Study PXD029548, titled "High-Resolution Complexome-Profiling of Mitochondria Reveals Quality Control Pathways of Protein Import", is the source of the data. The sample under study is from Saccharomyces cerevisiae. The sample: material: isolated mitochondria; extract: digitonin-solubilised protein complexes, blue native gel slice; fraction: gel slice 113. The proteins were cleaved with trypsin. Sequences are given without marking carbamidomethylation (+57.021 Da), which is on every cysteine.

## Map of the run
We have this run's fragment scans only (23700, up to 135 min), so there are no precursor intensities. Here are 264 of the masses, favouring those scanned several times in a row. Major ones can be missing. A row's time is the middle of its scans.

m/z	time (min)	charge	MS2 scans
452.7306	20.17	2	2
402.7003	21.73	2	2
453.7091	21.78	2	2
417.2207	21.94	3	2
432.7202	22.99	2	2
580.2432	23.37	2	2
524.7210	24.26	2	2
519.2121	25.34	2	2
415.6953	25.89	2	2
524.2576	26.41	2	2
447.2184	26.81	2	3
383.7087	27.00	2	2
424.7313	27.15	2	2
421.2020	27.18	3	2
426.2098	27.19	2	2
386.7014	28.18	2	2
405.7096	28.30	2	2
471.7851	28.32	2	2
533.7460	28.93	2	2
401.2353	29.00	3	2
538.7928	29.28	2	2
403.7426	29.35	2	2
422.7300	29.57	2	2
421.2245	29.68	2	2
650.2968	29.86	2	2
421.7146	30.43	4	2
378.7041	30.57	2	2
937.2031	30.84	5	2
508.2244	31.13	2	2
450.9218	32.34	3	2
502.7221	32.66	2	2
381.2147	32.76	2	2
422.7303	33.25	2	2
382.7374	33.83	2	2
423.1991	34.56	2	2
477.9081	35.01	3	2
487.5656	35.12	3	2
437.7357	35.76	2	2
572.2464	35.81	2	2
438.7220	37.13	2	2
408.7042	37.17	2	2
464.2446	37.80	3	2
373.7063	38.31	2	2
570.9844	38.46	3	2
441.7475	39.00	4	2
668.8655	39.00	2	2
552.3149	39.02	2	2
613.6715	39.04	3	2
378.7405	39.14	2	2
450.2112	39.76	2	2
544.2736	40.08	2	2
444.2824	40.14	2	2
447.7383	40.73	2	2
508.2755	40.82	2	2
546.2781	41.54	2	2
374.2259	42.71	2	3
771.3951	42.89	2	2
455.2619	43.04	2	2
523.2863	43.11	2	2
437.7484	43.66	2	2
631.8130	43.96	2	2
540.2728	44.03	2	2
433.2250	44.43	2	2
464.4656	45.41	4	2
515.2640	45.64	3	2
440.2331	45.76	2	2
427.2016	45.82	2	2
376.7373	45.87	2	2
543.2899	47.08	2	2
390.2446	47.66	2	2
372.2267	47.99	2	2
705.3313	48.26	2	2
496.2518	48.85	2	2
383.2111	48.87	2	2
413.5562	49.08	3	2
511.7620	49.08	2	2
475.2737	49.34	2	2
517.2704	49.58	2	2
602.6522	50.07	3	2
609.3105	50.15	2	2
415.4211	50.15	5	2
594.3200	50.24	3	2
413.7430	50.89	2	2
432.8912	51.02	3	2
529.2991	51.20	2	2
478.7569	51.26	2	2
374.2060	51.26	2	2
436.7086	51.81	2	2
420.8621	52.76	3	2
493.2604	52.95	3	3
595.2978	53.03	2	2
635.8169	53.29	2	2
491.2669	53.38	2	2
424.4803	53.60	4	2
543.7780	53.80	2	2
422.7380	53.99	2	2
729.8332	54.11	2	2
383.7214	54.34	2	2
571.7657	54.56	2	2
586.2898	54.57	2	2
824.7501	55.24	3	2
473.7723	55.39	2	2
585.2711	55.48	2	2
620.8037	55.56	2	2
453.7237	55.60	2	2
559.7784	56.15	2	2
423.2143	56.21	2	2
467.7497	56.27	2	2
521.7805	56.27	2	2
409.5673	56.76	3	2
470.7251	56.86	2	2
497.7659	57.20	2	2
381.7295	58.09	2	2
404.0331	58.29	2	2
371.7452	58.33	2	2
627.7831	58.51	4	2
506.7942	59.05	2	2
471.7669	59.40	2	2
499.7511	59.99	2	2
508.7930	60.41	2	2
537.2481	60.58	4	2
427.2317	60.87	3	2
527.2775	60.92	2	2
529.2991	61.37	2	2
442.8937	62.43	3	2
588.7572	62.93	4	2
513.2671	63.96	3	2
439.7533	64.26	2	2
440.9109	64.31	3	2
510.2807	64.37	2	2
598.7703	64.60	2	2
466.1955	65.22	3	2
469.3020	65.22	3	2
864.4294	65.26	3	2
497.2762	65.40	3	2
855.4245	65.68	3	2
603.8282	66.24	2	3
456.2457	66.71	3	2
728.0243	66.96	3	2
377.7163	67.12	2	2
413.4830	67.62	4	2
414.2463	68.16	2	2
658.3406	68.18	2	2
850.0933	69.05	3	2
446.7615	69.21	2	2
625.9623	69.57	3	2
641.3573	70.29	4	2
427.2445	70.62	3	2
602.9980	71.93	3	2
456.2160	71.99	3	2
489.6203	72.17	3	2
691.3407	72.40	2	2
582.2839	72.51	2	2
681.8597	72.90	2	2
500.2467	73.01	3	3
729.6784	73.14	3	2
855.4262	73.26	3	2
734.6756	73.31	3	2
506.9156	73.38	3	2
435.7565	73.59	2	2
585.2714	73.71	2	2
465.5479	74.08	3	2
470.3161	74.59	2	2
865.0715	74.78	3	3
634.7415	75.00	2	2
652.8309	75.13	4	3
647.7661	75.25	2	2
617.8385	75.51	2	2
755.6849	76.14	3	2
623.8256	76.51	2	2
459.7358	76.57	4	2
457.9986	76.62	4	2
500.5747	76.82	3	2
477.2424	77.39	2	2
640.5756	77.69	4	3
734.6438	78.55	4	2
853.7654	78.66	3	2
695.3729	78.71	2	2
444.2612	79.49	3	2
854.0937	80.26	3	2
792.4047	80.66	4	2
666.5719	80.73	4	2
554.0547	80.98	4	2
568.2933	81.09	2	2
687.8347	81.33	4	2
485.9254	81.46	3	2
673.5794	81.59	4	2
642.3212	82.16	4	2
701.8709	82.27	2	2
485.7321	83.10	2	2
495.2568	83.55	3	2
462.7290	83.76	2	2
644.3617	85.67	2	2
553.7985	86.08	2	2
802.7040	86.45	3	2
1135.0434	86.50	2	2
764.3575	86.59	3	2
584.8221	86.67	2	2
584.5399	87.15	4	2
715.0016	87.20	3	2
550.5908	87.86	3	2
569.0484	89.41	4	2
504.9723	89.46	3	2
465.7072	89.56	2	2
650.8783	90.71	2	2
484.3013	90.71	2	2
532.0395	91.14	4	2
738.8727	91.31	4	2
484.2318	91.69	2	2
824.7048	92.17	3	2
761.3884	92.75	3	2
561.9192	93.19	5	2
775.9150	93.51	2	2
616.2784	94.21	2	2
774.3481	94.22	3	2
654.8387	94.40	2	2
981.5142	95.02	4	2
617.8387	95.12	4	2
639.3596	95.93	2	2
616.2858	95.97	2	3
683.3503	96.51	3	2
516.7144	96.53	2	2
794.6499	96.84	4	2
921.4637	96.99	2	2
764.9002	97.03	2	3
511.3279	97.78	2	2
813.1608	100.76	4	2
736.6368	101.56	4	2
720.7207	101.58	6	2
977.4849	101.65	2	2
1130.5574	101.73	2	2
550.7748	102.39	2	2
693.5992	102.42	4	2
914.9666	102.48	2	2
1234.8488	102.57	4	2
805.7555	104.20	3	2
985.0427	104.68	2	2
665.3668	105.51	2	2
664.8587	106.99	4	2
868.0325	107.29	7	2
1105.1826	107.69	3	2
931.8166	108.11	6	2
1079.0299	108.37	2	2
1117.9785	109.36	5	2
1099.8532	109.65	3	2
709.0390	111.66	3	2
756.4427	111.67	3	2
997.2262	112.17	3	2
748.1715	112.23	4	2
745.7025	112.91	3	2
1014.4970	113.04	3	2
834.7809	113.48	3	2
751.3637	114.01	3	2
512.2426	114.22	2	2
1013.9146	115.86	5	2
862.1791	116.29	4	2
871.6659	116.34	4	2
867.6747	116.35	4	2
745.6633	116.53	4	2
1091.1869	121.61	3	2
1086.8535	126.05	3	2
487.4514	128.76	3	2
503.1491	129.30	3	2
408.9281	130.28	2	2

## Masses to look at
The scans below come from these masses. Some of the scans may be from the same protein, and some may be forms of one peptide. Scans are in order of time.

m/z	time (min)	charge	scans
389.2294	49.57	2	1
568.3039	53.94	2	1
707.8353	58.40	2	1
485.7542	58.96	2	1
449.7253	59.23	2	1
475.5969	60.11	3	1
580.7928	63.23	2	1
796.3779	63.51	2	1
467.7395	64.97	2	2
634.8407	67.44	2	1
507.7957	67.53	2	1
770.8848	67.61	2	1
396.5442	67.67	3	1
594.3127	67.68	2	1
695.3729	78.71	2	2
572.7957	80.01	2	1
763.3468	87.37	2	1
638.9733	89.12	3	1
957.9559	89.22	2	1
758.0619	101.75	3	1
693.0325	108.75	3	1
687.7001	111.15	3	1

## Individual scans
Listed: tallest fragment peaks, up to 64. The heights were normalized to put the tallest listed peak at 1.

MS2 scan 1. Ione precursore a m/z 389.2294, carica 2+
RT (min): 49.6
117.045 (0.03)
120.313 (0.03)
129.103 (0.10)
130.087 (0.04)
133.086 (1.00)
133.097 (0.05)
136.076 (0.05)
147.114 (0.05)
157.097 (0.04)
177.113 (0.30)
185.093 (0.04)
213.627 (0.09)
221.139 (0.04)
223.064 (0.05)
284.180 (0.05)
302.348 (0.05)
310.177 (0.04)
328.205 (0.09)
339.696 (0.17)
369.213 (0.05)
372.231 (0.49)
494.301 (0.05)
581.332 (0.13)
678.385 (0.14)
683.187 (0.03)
Proposed peptides:
1. VPSLAYK [high, 99%]
From: Protein ECM18 (ECM18, Q04623)
Explained peaks: 147.114: y1; 310.177: y2; 494.301: y4; 581.332: y5; 678.385: y6; 339.696: y6^2; 129.103: y1-H2O; 130.087: y1-NH3; 369.213: internal PSLA; 136.076: imm(Y)

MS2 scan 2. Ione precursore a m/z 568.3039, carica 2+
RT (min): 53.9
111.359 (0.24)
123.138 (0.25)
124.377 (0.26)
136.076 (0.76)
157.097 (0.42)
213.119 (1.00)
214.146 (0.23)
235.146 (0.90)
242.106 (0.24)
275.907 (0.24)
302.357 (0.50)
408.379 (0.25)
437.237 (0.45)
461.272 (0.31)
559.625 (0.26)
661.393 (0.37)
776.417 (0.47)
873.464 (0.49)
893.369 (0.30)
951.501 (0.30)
Proposed peptides:
1. YVPDSISQVK [fairly high, 90%]
From: Non-selective voltage-gated ion channel 2 (POR2, P40478)
Explained peaks: 461.272: y4; 661.393: y6; 776.417: y7; 873.464: y8; 437.237: y8^2; 235.146: a2; 136.076: imm(Y)

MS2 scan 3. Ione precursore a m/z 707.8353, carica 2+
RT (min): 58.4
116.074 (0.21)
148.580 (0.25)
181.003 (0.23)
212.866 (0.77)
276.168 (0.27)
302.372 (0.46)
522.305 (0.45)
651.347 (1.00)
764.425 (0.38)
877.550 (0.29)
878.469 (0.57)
Proposed peptides:
1. TSSNM[+15.9949]NIEFVTR [fairly high, 90%]
From: Non-selective voltage-gated ion channel 2 (POR2, P40478)
Explained peaks: 276.168: y2; 522.305: y4; 651.347: y5; 764.425: y6; 878.469: y7

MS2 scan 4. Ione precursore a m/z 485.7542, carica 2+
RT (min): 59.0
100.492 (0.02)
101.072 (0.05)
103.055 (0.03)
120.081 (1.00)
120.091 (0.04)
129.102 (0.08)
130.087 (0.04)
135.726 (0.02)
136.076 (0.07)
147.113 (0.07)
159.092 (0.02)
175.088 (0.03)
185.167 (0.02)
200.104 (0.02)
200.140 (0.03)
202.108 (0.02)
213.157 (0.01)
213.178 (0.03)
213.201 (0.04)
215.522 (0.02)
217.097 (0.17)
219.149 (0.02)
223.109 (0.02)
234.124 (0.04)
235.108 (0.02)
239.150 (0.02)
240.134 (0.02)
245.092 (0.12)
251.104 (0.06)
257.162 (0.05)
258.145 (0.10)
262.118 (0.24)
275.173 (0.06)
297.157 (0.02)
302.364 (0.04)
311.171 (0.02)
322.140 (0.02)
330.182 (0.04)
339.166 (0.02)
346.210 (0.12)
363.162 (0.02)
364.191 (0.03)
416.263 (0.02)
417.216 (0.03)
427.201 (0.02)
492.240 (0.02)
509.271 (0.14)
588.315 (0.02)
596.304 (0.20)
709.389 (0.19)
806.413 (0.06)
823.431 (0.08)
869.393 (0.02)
Proposed peptides:
1. FNLSYAQK [high, 99%]
From: Non-selective voltage-gated ion channel 2 (POR2, P40478)
Explained peaks: 147.113: y1; 275.173: y2; 346.210: y3; 509.271: y4; 596.304: y5; 709.389: y6; 823.431: y7; 262.118: b2; 129.102: y1-H2O; 130.087: y1-NH3; 257.162: y2-H2O; 258.145: y2-NH3; 492.240: y4-NH3; 806.413: y7-NH3; 245.092: b2-NH3; 234.124: a2; 200.104: internal AQ; 223.109: internal SY-CO; 235.108: internal YA; 251.104: internal SY; 322.140: internal SYA; 101.072: imm(Q); 120.081: imm(F); 136.076: imm(Y)

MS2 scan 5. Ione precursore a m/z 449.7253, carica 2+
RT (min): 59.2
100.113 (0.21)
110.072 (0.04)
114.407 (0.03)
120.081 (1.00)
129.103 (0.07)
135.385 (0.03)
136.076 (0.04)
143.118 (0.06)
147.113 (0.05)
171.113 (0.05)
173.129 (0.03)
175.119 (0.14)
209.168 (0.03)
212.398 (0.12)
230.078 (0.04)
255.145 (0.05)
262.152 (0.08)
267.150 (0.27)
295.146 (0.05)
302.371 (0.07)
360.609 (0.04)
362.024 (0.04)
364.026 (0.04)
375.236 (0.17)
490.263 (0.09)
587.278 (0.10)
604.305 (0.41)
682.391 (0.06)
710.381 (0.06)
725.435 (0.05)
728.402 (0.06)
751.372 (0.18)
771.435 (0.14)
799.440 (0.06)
Proposed peptides:
1. FFNDISR [high, 99%]
From: Non-selective voltage-gated ion channel 2 (POR2, P40478)
Explained peaks: 175.119: y1; 262.152: y2; 375.236: y3; 490.263: y4; 604.305: y5; 751.372: y6; 295.146: b2; 587.278: y5-NH3; 267.150: a2; 230.078: internal ND; 120.081: imm(F)

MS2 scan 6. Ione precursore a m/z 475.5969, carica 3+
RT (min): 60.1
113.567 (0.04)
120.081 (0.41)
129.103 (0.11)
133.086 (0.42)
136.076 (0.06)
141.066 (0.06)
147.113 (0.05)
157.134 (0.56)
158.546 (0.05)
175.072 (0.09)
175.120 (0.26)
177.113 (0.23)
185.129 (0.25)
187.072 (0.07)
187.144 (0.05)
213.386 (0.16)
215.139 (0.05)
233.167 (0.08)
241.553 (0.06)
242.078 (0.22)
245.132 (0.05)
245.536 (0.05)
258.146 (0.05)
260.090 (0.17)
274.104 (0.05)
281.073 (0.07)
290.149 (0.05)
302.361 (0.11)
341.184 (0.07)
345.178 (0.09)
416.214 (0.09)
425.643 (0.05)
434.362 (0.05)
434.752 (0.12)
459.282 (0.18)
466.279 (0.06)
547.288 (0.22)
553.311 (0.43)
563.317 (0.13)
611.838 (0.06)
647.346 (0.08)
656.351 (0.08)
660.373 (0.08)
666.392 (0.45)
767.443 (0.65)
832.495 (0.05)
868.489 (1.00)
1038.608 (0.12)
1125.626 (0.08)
Proposed peptides:
1. IADSGLTTLSYKR [high, 99%]
From: Non-selective voltage-gated ion channel 2 (POR2, P40478)
Explained peaks: 175.120: y1; 466.279: y3; 553.311: y4; 666.392: y5; 767.443: y6; 868.489: y7; 434.752: y7^2; 1038.608: y9; 1125.626: y10; 563.317: y10^2; 656.351: y12^2; 185.129: b2; 647.346: y12-H2O^2; 157.134: a2; 187.072: internal AD; 187.144: internal LT-CO; 215.139: internal LT; 242.078: internal DSG-H2O; 258.146: internal SGL; 260.090: internal DSG; 274.104: internal ADS; 136.076: imm(Y)

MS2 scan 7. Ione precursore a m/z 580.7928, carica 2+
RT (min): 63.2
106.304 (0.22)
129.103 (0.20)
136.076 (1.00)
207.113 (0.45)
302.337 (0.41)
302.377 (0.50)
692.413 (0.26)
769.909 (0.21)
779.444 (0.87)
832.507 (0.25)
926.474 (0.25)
Proposed peptides:
1. YAM[+15.9949]SIGYLAR [fairly high, 90%]
From: Non-selective voltage-gated ion channel 2 (POR2, P40478)
Explained peaks: 692.413: y6; 779.444: y7; 926.474: y8; 207.113: a2; 136.076: imm(Y)

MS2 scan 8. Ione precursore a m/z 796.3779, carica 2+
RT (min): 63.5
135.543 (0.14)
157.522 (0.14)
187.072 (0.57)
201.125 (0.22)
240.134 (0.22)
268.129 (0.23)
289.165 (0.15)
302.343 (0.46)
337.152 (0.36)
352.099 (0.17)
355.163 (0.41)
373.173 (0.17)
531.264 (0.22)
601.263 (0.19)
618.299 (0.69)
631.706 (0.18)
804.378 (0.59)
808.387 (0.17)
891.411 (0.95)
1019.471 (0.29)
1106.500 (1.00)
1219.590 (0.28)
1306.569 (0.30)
Proposed peptides:
1. EGVSLSQSWSNQNR [high, 99%]
From: Non-selective voltage-gated ion channel 2 (POR2, P40478)
Explained peaks: 289.165: y2; 531.264: y4; 618.299: y5; 804.378: y6; 891.411: y7; 1019.471: y8; 1106.500: y9; 1219.590: y10; 187.072: b2; 373.173: b4; 268.129: b3-H2O; 355.163: b4-H2O; 201.125: internal SL

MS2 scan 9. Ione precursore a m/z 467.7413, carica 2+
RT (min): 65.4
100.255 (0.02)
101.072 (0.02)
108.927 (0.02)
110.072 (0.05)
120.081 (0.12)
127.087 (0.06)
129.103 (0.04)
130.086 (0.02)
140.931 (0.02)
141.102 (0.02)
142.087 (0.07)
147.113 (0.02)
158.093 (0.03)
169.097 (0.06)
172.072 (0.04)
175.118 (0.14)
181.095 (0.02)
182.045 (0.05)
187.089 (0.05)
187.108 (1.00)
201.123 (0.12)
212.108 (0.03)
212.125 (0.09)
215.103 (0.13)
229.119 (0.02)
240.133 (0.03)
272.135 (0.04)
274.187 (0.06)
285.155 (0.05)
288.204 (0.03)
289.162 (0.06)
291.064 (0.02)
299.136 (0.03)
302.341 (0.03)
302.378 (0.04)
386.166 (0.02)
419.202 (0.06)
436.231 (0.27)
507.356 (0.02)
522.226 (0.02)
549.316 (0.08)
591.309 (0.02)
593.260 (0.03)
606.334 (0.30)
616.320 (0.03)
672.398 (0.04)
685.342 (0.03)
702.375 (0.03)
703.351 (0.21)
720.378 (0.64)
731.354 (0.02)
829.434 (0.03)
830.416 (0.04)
Proposed peptides:
1. DVNGLFNR [high, 99%]
From: Non-selective voltage-gated ion channel 2 (POR2, P40478)
Explained peaks: 175.118: y1; 289.162: y2; 436.231: y3; 549.316: y4; 606.334: y5; 720.378: y6; 215.103: b2; 386.166: b4; 158.093: y1-NH3; 272.135: y2-NH3; 419.202: y3-NH3; 703.351: y6-NH3; 187.108: a2; 172.072: internal NG; 285.155: internal NGL; 120.081: imm(F)

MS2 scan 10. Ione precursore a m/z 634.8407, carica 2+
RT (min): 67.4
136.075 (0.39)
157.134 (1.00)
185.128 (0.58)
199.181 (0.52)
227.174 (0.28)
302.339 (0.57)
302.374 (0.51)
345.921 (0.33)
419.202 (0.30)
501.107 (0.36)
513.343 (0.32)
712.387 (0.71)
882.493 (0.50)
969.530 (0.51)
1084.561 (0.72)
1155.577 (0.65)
Against scan 6, this peptide measures about 156.10 Da lighter. Recurring here: that scan's b2. Shifted by that mass: scan 6's y7 to 712.387 (y6 here), y9 to 882.493 (y8 here), y10 to 969.530 (y9 here).
Proposed peptides:
1. IADSGLTTLSYK [fairly high, 90%]
From: Non-selective voltage-gated ion channel 2 (POR2, P40478)
Explained peaks: 712.387: y6; 882.493: y8; 969.530: y9; 1084.561: y10; 1155.577: y11; 185.128: b2; 157.134: a2; 136.075: imm(Y)

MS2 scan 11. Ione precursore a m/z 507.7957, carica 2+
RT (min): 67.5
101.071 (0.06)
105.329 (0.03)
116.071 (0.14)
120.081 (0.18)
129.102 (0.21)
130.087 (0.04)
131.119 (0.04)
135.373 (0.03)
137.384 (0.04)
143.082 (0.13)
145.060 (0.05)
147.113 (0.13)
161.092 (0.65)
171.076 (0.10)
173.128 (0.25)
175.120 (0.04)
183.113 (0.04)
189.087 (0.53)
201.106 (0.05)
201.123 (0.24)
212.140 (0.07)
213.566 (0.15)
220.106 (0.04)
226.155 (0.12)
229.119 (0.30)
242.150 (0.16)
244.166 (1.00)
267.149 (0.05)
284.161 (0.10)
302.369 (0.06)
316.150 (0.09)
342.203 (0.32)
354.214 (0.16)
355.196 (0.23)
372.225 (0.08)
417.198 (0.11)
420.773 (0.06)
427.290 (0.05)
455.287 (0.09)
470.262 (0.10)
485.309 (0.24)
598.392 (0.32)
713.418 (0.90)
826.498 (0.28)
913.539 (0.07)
Proposed peptides:
1. TSIDILQPK [high, 99%]
From: Non-selective voltage-gated ion channel 2 (POR2, P40478)
Explained peaks: 147.113: y1; 244.166: y2; 372.225: y3; 485.309: y4; 598.392: y5; 713.418: y6; 826.498: y7; 913.539: y8; 189.087: b2; 417.198: b4; 129.102: y1-H2O; 130.087: y1-NH3; 226.155: y2-H2O; 354.214: y3-H2O; 355.196: y3-NH3; 171.076: b2-H2O; 284.161: b3-H2O; 161.092: a2; 173.128: internal SI-CO; 183.113: internal SI-H2O; 201.123: internal SI; 229.119: internal ID; 242.150: internal LQ; 316.150: internal SID; 342.203: internal IDI; 455.287: internal IDIL; 470.262: internal DILQ; 101.071: imm(Q)

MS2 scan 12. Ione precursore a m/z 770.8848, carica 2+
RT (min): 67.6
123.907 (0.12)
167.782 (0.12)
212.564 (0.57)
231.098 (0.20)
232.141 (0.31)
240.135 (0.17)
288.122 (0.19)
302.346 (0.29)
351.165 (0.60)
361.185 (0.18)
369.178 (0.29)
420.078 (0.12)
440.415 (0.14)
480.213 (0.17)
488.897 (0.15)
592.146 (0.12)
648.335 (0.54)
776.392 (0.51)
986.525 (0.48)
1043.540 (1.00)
Proposed peptides:
1. [-17.0265]-QGVTEGPIQTSVEGR [high, 99%]
From: Non-selective voltage-gated ion channel 2 (POR2, P40478)
Explained peaks: 232.141: y2; 361.185: y3; 648.335: y6; 776.392: y7; 986.525: y9; 1043.540: y10; 369.178: b4; 351.165: b4-H2O; 480.213: b5-H2O; 240.135: a3; 231.098: internal TE; 288.122: internal TEG

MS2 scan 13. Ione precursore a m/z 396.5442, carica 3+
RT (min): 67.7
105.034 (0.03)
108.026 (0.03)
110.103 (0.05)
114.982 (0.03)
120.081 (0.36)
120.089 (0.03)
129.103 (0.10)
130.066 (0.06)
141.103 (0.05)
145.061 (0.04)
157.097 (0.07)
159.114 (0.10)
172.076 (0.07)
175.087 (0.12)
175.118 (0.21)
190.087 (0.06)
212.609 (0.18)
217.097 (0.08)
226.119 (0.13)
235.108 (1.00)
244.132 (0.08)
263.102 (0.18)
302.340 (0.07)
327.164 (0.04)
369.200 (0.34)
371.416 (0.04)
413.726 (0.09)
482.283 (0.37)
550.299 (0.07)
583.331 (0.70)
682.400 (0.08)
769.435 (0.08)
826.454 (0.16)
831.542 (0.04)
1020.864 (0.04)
Proposed peptides:
1. DFVGSVTLGHR [high, 99%]
From: Non-selective voltage-gated ion channel 2 (POR2, P40478)
Explained peaks: 175.118: y1; 369.200: y3; 482.283: y4; 583.331: y5; 682.400: y6; 769.435: y7; 826.454: y8; 413.726: y8^2; 263.102: b2; 235.108: a2; 129.103: internal VG-CO; 145.061: internal GS; 157.097: internal VG; 226.119: internal VGS-H2O; 244.132: internal VGS; 120.081: imm(F)

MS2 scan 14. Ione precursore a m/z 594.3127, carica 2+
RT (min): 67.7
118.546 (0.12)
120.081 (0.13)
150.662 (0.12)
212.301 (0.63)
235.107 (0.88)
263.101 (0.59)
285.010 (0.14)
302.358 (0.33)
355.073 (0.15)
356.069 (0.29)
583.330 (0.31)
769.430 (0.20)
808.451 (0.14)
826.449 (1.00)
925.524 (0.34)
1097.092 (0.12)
Same neutral mass as scan 13, at another charge and at about the same time. Shared peaks include scan 13's b2, y5, y7 and y8.
Proposed peptides:
1. DFVGSVTLGHR [fairly high, 90%]
From: Non-selective voltage-gated ion channel 2 (POR2, P40478)
Explained peaks: 583.330: y5; 769.430: y7; 826.449: y8; 925.524: y9; 263.101: b2; 808.451: y8-H2O; 235.107: a2; 120.081: imm(F)

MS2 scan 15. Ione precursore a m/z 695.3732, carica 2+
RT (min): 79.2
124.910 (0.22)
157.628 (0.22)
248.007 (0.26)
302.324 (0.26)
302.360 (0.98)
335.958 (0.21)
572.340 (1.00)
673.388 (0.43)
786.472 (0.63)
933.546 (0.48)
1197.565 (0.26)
Proposed peptides:
1. GDVNAFLTPQSIK [fairly high, 90%]
From: Non-selective voltage-gated ion channel 2 (POR2, P40478)
Explained peaks: 572.340: y5; 673.388: y6; 786.472: y7; 933.546: y8

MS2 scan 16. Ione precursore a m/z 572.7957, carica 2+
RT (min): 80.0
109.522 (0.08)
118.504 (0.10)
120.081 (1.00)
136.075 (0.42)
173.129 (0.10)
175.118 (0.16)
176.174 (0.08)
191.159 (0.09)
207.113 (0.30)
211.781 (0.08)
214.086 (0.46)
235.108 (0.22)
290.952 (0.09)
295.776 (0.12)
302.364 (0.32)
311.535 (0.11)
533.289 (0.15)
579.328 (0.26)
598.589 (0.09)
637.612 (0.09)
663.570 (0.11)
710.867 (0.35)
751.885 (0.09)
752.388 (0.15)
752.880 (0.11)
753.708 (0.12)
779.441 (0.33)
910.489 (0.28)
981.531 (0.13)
Proposed peptides:
1. YAMSIGYLAR [high, 99%]
From: Non-selective voltage-gated ion channel 2 (POR2, P40478)
Explained peaks: 175.118: y1; 579.328: y5; 779.441: y7; 910.489: y8; 981.531: y9; 235.108: b2; 207.113: a2; 136.075: imm(Y)

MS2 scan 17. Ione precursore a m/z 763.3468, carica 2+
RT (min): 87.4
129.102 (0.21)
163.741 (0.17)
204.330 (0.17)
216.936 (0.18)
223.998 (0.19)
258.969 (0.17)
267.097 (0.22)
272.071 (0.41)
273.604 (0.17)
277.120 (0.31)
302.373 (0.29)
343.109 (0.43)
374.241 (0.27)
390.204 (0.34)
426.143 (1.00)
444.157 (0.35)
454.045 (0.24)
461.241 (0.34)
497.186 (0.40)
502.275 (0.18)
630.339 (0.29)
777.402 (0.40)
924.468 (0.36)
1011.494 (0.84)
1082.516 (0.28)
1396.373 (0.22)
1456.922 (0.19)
Proposed peptides:
1. [-17.0265]-QCATASFFQNVNR [high, 99%]
From: Non-selective voltage-gated ion channel 2 (POR2, P40478)
Explained peaks: 502.275: y4; 630.339: y5; 777.402: y6; 924.468: y7; 1011.494: y8; 272.071: b2; 343.109: b3; 444.157: b4; 426.143: b4-H2O; 497.186: b5-H2O

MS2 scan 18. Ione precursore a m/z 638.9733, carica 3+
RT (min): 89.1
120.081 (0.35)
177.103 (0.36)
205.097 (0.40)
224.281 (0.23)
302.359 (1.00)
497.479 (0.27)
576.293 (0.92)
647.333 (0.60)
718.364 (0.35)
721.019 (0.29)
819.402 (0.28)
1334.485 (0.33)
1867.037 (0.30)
Proposed peptides:
1. GFVGGTDIAYDTAAGLCAR [fairly high, 90%]
From: Non-selective voltage-gated ion channel 2 (POR2, P40478)
Explained peaks: 576.293: y5; 647.333: y6; 718.364: y7; 819.402: y8; 205.097: b2; 177.103: a2; 120.081: imm(F)

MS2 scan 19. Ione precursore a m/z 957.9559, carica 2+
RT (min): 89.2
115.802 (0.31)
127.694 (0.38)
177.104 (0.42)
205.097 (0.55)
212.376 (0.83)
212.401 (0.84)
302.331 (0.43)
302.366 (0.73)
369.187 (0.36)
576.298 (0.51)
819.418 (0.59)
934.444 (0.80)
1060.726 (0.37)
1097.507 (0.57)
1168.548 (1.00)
Same neutral mass as scan 18, in a different charge state and at about the same time. Recurring here: scan 18's b2, y5 and y8.
Proposed peptides:
1. GFVGGTDIAYDTAAGLCAR [fairly high, 90%]
From: Non-selective voltage-gated ion channel 2 (POR2, P40478)
Explained peaks: 576.298: y5; 819.418: y8; 934.444: y9; 1097.507: y10; 1168.548: y11; 205.097: b2; 177.104: a2

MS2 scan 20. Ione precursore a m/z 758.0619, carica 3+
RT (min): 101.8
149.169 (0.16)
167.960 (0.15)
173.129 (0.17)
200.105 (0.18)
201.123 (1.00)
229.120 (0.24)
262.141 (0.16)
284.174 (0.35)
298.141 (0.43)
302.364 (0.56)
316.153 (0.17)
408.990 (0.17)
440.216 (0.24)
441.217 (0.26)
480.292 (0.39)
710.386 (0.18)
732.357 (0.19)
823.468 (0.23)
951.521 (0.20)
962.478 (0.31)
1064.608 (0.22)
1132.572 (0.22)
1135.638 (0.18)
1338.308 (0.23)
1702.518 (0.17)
Proposed peptides:
1. DISLGVGM[+15.9949]SFNALQLTEPVHK [fairly high, 90%]
From: Non-selective voltage-gated ion channel 2 (POR2, P40478)
Explained peaks: 284.174: y2; 480.292: y4; 710.386: y6; 823.468: y7; 951.521: y8; 1064.608: y9; 1135.638: y10; 229.120: b2; 316.153: b3; 298.141: b3-H2O; 201.123: a2

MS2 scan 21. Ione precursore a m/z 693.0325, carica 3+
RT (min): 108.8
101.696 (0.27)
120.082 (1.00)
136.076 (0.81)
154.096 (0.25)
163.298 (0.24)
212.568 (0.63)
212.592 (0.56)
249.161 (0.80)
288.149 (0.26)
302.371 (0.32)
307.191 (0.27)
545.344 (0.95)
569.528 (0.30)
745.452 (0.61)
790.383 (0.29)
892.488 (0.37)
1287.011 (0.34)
Proposed peptides:
1. YIAGSAGTFGLFM[+15.9949]SIGSIIR [low, 60%]
2. another sequence or form [low, 40%]
From: Protein MGR2 (MGR2, Q02889), if the peptide is right
Explained peaks: 545.344: y5; 745.452: y7; 892.488: y8; 249.161: a2; 120.082: imm(F); 136.076: imm(Y)

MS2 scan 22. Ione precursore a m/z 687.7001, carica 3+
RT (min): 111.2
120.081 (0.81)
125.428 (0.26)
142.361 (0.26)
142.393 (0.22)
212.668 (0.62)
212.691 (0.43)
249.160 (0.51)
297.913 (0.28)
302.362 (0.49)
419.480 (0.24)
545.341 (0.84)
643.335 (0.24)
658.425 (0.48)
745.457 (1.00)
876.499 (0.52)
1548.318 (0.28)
Proposed peptides:
1. YIAGSAGTFGLFMSIGSIIR [low, 60%]
2. another sequence or form [low, 40%]
From: Protein MGR2 (MGR2, Q02889), if the peptide is right
Explained peaks: 545.341: y5; 658.425: y6; 745.457: y7; 876.499: y8; 249.160: a2; 120.081: imm(F)

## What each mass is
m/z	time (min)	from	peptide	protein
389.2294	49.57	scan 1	VPSLAYK	ECM18
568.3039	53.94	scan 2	YVPDSISQVK	POR2
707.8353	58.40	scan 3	TSSNM[+15.9949]NIEFVTR	POR2
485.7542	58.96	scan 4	FNLSYAQK	POR2
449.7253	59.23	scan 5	FFNDISR	POR2
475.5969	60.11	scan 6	IADSGLTTLSYKR	POR2
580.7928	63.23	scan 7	YAM[+15.9949]SIGYLAR	POR2
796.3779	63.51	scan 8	EGVSLSQSWSNQNR	POR2
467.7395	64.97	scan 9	DVNGLFNR	POR2
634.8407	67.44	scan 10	IADSGLTTLSYK	POR2
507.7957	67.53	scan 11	TSIDILQPK	POR2
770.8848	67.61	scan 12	[-17.0265]-QGVTEGPIQTSVEGR	POR2
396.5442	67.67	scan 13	DFVGSVTLGHR	POR2
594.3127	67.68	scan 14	DFVGSVTLGHR	POR2
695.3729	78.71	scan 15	GDVNAFLTPQSIK	POR2
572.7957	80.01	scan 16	YAMSIGYLAR	POR2
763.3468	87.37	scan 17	[-17.0265]-QCATASFFQNVNR	POR2
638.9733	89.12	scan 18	GFVGGTDIAYDTAAGLCAR	POR2
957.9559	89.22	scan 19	GFVGGTDIAYDTAAGLCAR	POR2
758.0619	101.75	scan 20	DISLGVGM[+15.9949]SFNALQLTEPVHK	POR2
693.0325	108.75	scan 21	YIAGSAGTFGLFM[+15.9949]SIGSIIR (uncertain)	MGR2, if the peptide is right
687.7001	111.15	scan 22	YIAGSAGTFGLFMSIGSIIR (uncertain)	MGR2, if the peptide is right

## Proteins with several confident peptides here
- Scans 2, 3, 4, 5, 6, 7, 8, 9, 10, 11, 12, 13, 14, 15, 16, 17, 18, 19 and 20: 16 peptides of Non-selective voltage-gated ion channel 2 (POR2, P40478). These scans cover residues 5-19, 47-61, 67-80, 96-108, 112-119, 125-173, 185-197, 211-232, 235-247 and 252-272 of its 281 residues.